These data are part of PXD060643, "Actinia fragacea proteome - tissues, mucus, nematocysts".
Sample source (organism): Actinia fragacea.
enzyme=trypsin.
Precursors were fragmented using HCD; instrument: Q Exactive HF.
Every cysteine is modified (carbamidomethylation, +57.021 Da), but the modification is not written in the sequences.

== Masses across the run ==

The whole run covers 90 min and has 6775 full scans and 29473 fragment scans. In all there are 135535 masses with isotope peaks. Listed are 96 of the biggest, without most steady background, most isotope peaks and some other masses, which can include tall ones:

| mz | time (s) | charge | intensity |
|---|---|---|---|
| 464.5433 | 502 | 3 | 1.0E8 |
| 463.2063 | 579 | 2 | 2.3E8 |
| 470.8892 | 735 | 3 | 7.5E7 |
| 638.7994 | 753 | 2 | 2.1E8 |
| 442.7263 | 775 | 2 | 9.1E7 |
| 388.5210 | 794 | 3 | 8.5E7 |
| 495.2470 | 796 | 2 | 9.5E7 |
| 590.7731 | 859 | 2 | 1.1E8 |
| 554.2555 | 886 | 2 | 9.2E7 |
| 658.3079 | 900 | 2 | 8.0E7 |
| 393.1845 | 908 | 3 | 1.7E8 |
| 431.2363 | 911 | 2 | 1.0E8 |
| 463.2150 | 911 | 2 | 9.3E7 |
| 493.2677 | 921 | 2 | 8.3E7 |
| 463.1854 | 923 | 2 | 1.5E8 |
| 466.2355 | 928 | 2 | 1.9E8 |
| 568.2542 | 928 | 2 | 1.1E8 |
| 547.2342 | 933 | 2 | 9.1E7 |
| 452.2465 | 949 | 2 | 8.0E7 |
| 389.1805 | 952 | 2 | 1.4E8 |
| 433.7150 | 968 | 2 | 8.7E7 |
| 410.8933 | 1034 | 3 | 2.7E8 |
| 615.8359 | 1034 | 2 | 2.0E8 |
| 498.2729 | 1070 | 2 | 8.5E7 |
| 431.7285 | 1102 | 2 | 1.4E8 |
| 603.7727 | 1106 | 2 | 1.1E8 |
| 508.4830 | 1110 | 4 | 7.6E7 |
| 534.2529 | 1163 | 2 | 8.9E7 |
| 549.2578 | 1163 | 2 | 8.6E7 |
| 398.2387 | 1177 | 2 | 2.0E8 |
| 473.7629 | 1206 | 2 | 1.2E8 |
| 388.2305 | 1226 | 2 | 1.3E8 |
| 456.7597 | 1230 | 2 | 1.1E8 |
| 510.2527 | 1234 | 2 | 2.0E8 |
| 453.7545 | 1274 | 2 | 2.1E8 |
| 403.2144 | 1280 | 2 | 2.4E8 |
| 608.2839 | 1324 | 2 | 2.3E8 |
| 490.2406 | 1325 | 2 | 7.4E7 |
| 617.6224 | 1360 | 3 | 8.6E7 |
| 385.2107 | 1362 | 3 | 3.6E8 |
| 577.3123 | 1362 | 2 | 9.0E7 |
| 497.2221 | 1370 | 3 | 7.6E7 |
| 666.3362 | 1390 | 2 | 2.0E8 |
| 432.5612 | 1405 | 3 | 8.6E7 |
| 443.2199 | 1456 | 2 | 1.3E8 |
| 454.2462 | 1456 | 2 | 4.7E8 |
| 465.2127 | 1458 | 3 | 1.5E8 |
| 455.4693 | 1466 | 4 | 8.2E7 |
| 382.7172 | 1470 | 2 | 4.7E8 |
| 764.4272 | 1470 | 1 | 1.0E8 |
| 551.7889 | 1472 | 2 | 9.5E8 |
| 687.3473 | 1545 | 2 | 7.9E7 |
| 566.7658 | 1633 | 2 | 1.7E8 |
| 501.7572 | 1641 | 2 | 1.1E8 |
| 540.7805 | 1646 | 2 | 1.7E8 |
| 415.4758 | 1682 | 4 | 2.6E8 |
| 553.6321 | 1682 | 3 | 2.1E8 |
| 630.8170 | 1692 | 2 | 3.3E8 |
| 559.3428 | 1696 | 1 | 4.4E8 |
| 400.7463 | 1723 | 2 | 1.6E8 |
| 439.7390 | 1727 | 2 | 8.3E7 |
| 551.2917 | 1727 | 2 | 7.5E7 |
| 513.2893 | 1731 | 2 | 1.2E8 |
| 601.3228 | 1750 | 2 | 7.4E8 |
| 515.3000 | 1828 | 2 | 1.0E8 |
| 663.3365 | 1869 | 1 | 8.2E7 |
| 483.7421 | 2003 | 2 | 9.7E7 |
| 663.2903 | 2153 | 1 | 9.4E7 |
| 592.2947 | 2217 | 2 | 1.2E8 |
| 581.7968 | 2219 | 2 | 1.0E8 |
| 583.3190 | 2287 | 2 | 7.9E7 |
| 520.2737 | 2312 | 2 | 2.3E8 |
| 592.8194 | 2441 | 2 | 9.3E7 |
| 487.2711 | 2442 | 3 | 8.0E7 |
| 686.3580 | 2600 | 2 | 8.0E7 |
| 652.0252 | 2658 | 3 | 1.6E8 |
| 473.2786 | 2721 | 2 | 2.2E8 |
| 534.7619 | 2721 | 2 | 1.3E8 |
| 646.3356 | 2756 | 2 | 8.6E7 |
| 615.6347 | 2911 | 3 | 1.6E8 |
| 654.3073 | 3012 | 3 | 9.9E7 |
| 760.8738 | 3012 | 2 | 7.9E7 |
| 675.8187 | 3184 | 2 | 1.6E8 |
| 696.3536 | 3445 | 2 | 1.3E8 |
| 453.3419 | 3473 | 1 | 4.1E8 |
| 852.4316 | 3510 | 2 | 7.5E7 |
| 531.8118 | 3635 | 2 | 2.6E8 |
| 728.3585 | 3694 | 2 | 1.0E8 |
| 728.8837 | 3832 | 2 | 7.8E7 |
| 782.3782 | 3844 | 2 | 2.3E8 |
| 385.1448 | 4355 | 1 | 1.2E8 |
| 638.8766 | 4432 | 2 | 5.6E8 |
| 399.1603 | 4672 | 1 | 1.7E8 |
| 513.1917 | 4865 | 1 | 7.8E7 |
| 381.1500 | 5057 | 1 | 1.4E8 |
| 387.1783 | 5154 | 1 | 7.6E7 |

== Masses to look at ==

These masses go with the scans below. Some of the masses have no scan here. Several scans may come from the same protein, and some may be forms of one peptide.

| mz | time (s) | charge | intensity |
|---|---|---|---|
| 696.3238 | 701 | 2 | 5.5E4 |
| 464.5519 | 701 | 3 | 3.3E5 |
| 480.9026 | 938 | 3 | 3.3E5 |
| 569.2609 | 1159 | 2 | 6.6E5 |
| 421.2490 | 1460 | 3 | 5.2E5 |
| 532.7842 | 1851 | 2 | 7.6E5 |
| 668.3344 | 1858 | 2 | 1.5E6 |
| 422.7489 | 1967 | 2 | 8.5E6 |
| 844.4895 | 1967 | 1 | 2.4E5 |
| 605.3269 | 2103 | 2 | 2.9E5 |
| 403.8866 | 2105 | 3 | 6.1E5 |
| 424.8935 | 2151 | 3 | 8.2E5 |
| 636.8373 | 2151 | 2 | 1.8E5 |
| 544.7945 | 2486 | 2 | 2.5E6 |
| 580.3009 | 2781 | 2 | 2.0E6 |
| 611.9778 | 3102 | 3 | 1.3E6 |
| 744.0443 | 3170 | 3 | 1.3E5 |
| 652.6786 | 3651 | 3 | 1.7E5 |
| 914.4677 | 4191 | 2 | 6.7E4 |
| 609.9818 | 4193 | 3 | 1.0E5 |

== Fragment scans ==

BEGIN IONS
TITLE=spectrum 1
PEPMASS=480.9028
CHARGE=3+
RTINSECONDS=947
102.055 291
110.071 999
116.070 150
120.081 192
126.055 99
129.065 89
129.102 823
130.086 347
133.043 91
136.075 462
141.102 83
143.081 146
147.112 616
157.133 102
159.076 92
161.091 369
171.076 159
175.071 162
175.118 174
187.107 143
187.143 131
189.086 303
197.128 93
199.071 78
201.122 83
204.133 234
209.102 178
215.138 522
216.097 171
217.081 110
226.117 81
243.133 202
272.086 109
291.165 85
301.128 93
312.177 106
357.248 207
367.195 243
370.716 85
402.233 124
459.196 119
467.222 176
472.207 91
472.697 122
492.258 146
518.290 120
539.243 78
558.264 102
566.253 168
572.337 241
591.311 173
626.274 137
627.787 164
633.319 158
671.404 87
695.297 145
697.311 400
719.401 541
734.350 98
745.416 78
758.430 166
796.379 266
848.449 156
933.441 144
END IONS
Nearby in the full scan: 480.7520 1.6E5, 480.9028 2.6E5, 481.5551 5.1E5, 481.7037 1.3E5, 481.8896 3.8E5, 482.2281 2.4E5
Matched peaks:
mz,ion
102.055,imm. E
110.071,imm. H
129.102,y1-H2O
130.086,y1-NH3
147.112,y1
209.102,b2
226.117,b4 2+
518.290,y4
566.253,b5
633.319,y5
695.297,b6
Interpretation: HALEDELDKNEK
Estimated probability: 99%

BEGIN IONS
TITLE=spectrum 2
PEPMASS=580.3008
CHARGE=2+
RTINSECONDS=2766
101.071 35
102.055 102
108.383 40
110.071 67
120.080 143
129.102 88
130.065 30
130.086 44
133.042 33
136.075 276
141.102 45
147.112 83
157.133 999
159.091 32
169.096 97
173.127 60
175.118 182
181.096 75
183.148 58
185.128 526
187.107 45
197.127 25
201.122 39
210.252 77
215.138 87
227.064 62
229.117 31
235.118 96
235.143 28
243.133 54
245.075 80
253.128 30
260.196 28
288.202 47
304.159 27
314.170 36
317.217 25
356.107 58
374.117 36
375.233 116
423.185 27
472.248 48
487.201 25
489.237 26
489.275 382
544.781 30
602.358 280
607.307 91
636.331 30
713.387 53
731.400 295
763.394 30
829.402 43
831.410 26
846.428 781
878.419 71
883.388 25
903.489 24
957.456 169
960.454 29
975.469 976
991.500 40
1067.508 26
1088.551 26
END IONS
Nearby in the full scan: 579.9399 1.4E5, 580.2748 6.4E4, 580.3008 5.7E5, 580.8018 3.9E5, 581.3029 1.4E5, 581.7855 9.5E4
Matched peaks:
mz,ion
102.055,imm. E
157.133,a2
173.127,SL-CO internal
175.118,y1
185.128,b2
201.122,SL internal
215.138,LE-CO internal
227.064,ED-H2O internal
243.133,LE internal
245.075,ED internal
288.202,y2
314.170,b3
356.107,EDE-H2O internal
374.117,EDE internal
375.233,y3
472.248,y4-NH3
487.201,LEDE internal
489.275,y4
544.781,y9 2+
602.358,y5
713.387,y6-H2O
731.400,y6
829.402,y7-NH3
846.428,y7
957.456,y8-H2O
975.469,y8
1088.551,y9
Interpretation: ALEDEINSLR
Estimated probability: 99%

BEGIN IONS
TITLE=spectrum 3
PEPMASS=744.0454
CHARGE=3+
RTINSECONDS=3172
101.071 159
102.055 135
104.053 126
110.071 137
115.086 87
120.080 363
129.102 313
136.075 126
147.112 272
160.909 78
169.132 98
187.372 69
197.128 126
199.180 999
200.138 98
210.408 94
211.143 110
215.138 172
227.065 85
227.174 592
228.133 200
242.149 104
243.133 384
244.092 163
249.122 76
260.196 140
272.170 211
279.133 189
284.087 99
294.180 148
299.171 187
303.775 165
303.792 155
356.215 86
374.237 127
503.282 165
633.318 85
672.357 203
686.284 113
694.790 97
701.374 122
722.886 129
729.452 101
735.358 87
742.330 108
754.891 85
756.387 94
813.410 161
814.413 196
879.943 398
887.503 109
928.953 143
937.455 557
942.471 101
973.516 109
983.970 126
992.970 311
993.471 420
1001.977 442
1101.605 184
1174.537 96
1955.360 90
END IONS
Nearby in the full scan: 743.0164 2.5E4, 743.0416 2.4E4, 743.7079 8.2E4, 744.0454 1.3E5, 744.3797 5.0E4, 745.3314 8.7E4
Matched peaks:
mz,ion
101.071,imm. Q
102.055,imm. E
129.102,y1-H2O
147.112,y1
199.180,a2
200.138,NL-CO internal
215.138,LE-CO internal
227.174,b2
228.133,NL internal
243.133,LE internal
244.092,QD internal
260.196,y2
356.215,b3
374.237,y3
503.282,y4
701.374,y12 2+
729.452,y6
742.330,b14-NH3 2+
814.413,y14-NH3 2+
879.943,y16 2+
937.455,y17 2+
973.516,y8
992.970,y18-H2O 2+
993.471,y18-NH3 2+
1001.977,y18 2+
1101.605,y9
Interpretation: ILEN(+0.98)GGQDSNVKDELIENLK selected as M+1
Estimated probability: 90%

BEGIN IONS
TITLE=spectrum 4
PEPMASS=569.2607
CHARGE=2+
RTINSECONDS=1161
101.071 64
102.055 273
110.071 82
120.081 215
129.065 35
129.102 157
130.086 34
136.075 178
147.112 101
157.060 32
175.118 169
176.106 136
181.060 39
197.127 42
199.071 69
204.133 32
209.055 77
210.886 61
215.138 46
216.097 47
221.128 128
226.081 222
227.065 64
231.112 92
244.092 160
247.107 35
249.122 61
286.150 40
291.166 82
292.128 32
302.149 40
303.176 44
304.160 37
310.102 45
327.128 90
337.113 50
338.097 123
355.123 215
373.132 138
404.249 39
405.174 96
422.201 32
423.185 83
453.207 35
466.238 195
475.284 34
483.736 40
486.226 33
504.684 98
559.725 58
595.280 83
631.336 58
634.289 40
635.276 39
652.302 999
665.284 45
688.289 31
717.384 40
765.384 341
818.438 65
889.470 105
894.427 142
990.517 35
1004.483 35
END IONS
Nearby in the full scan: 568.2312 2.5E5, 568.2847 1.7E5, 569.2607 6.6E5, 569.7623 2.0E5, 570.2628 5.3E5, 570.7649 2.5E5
Matched peaks:
mz,ion
101.071,imm. Q
102.055,a1
136.075,imm. Y
175.118,y1
216.097,a2
226.081,b2-H2O
227.065,b2-NH3
244.092,b2
286.150,y2-NH3
292.128,YQ internal
303.176,y2
355.123,b3-H2O
373.132,b3
466.238,y3
595.280,y4
634.289,y5-H2O
635.276,y5-NH3
652.302,y5
765.384,y6
894.427,y7
Interpretation: ENEIGEYQR
Estimated probability: 99%

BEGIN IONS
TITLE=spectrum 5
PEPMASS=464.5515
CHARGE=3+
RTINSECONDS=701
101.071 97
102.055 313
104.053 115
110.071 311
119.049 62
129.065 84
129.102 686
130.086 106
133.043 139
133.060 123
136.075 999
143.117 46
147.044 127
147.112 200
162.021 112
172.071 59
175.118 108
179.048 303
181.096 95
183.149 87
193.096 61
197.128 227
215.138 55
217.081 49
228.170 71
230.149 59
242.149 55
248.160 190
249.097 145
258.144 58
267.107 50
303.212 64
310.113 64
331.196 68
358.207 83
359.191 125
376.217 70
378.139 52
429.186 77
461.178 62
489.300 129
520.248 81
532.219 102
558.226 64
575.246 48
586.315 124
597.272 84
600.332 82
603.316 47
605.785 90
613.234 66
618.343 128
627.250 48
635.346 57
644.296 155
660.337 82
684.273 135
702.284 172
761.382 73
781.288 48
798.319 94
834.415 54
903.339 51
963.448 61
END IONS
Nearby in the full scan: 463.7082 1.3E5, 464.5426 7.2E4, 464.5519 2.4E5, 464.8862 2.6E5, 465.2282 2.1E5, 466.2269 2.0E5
Matched peaks:
mz,ion
101.071,imm. Q
102.055,imm. E
110.071,imm. H
129.102,y1-H2O
130.086,y1-NH3
136.075,imm. Y
147.112,y1
230.149,y2-H2O
248.160,y2
358.207,y3-H2O
359.191,y3-NH3
376.217,y3
429.186,b3
489.300,y4
558.226,b4
600.332,y5-H2O
605.785,y10-H2O 2+
618.343,y5
627.250,b5-H2O
834.415,y7
903.339,b7
Interpretation: YQHESEELQTK
Estimated probability: 99%

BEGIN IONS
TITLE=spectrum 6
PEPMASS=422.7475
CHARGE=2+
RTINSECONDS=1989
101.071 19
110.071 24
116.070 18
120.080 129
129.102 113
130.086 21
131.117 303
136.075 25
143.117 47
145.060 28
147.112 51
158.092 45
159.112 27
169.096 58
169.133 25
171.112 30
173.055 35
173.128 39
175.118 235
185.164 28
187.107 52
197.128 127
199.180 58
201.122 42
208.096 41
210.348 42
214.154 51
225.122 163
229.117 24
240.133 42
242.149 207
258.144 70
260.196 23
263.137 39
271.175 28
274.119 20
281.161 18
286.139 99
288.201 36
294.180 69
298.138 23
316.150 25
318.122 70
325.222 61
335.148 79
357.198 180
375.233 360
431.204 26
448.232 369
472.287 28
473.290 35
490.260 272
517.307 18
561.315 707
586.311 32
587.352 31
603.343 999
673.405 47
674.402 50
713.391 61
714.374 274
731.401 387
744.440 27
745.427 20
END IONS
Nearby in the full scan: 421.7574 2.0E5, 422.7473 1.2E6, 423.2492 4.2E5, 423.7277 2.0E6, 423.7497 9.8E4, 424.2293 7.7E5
Matched peaks:
mz,ion
101.071,imm. Q
158.092,y1-NH3
173.128,SL-CO internal
175.118,y1
201.122,SL internal
214.154,a2
225.122,b2-NH3
229.117,LD internal
242.149,b2
271.175,y2-NH3
288.201,y2
298.138,LDS-H2O internal
316.150,LDS internal
357.198,y6-H2O 2+
375.233,y3
490.260,y4
586.311,y5-NH3
603.343,y5
713.391,y6-H2O
714.374,y6-NH3
731.401,y6
Interpretation: IQLDSLR
Estimated probability: 98%
Probable co-eluting peptide: DGLILCR/2 at m/z 423.73, with b2 173.055, b3 286.139, y2 335.148, y3 448.232, y4 561.315, y5 674.402

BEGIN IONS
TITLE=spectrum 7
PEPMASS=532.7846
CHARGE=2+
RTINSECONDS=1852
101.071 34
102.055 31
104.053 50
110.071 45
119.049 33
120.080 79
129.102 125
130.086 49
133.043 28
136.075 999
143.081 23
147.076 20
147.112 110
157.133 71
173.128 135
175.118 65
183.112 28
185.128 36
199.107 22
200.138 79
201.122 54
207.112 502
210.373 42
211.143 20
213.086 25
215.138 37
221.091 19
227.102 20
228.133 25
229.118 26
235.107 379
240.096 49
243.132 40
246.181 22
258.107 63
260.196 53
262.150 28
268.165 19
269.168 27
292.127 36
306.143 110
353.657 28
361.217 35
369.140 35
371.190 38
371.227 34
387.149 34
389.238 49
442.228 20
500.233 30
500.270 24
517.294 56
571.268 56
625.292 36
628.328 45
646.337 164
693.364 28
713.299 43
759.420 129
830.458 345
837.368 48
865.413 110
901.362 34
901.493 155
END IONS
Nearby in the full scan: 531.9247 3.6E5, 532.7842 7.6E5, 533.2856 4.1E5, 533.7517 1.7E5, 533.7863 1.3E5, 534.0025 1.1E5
Matched peaks:
mz,ion
101.071,imm. Q
102.055,imm. E
129.102,y1-H2O
130.086,y1-NH3
136.075,imm. Y
143.081,AA internal
147.112,y1
157.133,AI-CO internal
185.128,AI internal
207.112,a2
215.138,IE-CO internal
235.107,b2
240.096,EQ-H2O internal
243.132,IE internal
258.107,EQ internal
260.196,y2
306.143,b3
369.140,EQE-H2O internal
371.190,IEQ internal
371.227,y3-H2O
387.149,EQE internal
389.238,y3
442.228,AIEQ internal
500.233,IEQE internal
500.270,y4-NH3
517.294,y4
628.328,y5-H2O
646.337,y5
759.420,y6
830.458,y7
901.493,y8
Interpretation: YAAIEQELK
Estimated probability: 99%

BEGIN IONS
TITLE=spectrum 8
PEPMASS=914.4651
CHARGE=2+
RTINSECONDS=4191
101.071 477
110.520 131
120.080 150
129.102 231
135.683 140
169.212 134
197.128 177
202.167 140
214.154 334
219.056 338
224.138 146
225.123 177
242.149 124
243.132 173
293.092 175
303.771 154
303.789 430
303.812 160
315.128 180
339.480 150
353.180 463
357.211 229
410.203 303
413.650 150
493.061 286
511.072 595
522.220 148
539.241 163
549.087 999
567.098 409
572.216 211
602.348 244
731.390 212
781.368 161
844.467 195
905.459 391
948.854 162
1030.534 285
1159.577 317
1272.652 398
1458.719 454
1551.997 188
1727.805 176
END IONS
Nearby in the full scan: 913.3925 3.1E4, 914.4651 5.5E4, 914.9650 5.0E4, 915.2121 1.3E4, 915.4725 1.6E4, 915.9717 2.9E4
Matched peaks:
mz,ion
101.071,a1
129.102,y1-H2O
214.154,a2
224.138,b2-H2O
225.123,b2-NH3
242.149,b2
243.132,EL internal
315.128,QGE internal
353.180,b3-NH3
357.211,y3-NH3
410.203,b4-NH3
539.241,b5-NH3
602.348,y5
731.390,y6
781.368,b7-NH3
844.467,y7
905.459,prec-H2O 2+
1030.534,y9
1159.577,y10
1272.652,y11
1458.719,y13
Interpretation: QLQGELEDALEDIQVK
Estimated probability: 99%

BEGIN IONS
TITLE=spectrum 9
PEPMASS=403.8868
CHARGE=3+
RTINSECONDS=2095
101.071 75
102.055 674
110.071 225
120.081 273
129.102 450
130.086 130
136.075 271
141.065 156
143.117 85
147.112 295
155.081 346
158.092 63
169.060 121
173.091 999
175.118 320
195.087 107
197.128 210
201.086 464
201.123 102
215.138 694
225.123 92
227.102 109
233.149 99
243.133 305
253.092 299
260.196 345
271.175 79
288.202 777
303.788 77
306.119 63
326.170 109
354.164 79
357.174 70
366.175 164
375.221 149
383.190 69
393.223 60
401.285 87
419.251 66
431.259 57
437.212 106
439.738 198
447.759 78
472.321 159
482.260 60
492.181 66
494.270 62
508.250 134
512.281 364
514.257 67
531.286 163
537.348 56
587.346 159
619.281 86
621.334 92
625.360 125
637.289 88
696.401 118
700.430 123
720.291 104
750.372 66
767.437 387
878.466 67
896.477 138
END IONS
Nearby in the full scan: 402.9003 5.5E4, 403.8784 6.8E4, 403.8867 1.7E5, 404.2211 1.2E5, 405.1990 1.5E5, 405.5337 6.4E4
Matched peaks:
mz,ion
102.055,imm. E
110.071,imm. H
129.102,y1-H2O
130.086,y1-NH3
147.112,y1
173.091,a2
201.086,b2
260.196,y2
366.175,IHD internal
375.221,y3
393.223,AAIH internal
437.212,AIHD internal
439.738,y8-H2O 2+
494.270,y4-H2O
512.281,y4
625.360,y5
696.401,y6
767.437,y7
878.466,y8-H2O
896.477,y8
Interpretation: AELEAAIHDLK
Estimated probability: 99%

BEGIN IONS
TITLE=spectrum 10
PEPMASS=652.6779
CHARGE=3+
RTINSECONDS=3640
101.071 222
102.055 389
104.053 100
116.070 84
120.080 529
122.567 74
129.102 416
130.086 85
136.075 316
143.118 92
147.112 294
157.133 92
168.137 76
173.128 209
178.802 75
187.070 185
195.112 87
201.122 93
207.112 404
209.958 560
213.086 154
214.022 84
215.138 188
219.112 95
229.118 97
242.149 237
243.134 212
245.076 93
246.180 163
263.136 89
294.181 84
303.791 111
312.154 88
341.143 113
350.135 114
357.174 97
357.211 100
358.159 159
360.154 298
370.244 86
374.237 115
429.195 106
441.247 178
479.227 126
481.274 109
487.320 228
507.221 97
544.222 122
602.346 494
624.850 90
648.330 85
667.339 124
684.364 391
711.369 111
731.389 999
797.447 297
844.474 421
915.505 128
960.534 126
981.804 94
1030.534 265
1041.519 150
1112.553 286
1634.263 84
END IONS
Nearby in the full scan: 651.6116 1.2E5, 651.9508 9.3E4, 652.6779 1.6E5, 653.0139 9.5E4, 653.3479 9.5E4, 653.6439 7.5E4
Against scan 8, the neutral mass is about 128.10 Da heavier. Shared peaks include scan 8's y5, y6, y7 and y9. Moved by the same mass: that scan's b2 to 370.244 (b3 here).
Matched peaks:
mz,ion
101.071,imm. Q
102.055,imm. E
120.080,b2-H2O 2+
129.102,y1-H2O
130.086,y1-NH3
147.112,y1
187.070,GE internal
201.122,DI-CO internal
215.138,EL-CO internal
229.118,DI internal
242.149,QL internal
243.134,EL internal
245.076,ED internal
246.180,y2
357.174,DIQ internal
357.211,y3-NH3
358.159,LED internal
370.244,b3
374.237,y3
429.195,GELE internal
481.274,b4-NH3
487.320,y4
602.346,y5
667.339,b6-NH3
684.364,b6
731.389,y6
797.447,b7
844.474,y7
915.505,y8
1030.534,y9
1041.519,b9
1112.553,b10
Interpretation: KQLQGELEDALEDIQVK
Estimated probability: 99%

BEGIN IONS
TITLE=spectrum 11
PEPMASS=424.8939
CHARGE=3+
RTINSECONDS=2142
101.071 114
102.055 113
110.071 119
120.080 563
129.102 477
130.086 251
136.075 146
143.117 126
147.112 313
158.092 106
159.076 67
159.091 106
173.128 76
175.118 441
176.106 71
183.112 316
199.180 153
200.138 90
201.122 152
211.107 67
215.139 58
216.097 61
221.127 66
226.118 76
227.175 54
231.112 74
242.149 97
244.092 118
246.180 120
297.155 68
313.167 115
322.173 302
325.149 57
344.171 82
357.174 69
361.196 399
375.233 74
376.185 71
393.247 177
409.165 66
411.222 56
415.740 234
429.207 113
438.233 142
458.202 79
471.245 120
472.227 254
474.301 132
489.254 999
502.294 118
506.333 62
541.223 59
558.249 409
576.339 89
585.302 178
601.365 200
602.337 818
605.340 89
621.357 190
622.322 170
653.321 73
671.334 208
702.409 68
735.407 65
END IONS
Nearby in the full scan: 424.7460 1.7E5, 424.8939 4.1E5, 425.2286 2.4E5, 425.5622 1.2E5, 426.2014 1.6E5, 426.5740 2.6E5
Matched peaks:
mz,ion
101.071,imm. Q
102.055,imm. E
158.092,y1-NH3
159.076,a2
159.091,imm. W
175.118,y1
297.155,b3-H2O
344.171,y2-NH3
357.174,NEL internal
361.196,y2
429.207,b4
471.245,y7-NH3 2+
472.227,y3-NH3
489.254,y3
541.223,b5-NH3
558.249,b5
602.337,y4
653.321,b6-H2O
671.334,b6
Interpretation: ADKNELLQWR
Estimated probability: 98%

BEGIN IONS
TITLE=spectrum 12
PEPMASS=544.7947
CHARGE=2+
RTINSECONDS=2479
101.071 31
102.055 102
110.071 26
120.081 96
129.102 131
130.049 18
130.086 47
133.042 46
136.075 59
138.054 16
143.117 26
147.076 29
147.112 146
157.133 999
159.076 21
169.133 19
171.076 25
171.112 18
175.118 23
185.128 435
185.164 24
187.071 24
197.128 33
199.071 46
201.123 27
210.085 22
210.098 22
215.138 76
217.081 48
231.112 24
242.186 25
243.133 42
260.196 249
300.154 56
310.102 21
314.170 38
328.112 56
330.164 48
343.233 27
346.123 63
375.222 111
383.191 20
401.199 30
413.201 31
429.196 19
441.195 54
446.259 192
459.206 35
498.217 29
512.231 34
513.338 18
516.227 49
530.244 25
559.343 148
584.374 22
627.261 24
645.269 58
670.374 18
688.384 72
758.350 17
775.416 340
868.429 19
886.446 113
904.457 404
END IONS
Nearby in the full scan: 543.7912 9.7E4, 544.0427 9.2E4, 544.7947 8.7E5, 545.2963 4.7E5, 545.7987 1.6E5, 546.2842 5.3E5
Matched peaks:
mz,ion
102.055,imm. E
129.102,y1-H2O
130.086,y1-NH3
147.112,y1
157.133,a2
159.076,AD-CO internal
185.128,b2
187.071,AD internal
199.071,ES-H2O internal
215.138,LE-CO internal
217.081,ES internal
242.186,y2-H2O
243.133,LE internal
260.196,y2
300.154,IAD internal
314.170,b3
328.112,ESE-H2O internal
330.164,LES internal
346.123,ESE internal
375.222,y3
383.191,b4-H2O
401.199,b4
429.196,EIAD internal
446.259,y4
459.206,LESE internal
512.231,b5-H2O
530.244,b5
559.343,y5
670.374,y6-H2O
688.384,y6
775.416,y7
886.446,y8-H2O
904.457,y8
Interpretation: ALESEIADLK
Estimated probability: 99%

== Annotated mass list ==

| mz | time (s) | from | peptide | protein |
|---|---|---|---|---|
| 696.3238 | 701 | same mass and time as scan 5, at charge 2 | YQHESEELQTK | Major antigen-like (A0A6P8IMP2) |
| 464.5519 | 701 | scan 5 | YQHESEELQTK | Major antigen-like (A0A6P8IMP2) |
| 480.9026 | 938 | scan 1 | HALEDELDKNEK | Major antigen-like (A0A6P8IMP2) |
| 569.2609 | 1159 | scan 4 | ENEIGEYQR | Major antigen-like (A0A6P8IMP2) |
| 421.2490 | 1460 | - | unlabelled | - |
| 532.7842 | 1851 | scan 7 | YAAIEQELK | Major antigen-like (A0A6P8IMP2) |
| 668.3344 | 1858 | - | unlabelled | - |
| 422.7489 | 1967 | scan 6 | IQLDSLR | Major antigen-like (A0A6P8IMP2) |
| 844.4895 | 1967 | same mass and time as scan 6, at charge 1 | IQLDSLR | Major antigen-like (A0A6P8IMP2) |
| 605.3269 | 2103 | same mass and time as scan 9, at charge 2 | AELEAAIHDLK | Major antigen-like (A0A6P8IMP2) |
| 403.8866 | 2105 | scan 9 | AELEAAIHDLK | Major antigen-like (A0A6P8IMP2) |
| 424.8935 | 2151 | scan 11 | ADKNELLQWR | Major antigen-like (A0A6P8IMP2) |
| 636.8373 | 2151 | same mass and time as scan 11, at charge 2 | ADKNELLQWR | Major antigen-like (A0A6P8IMP2) |
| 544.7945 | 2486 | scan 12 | ALESEIADLK | Major antigen-like (A0A6P8IMP2) |
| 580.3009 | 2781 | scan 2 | ALEDEINSLR | Major antigen-like (A0A6P8IMP2) |
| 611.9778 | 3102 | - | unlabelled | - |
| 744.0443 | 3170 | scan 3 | ILEN(+0.98)GGQDSNVKDELIENLK selected as M+1 | Major antigen-like (A0A6P8IMP2) |
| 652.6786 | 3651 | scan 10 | KQLQGELEDALEDIQVK | Major antigen-like (A0A6P8IMP2) |
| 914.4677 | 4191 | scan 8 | QLQGELEDALEDIQVK | Major antigen-like (A0A6P8IMP2) |
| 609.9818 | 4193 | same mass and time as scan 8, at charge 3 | QLQGELEDALEDIQVK | Major antigen-like (A0A6P8IMP2) |

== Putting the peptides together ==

- Scans 1, 2, 3, 4, 5, 6, 7, 8, 9, 10, 11 and 12: 12 peptides of Major antigen-like (LOC116302483, A0A6P8IMP2, Actinia tenebrosa). These scans cover residues 1063-1073, 1107-1117, 1162-1171, 1506-1517, 1528-1537, 1688-1704, 1721-1740, 2014-2020, 2096-2104, 2136-2145 and 2148-2156 of its 3012 residues.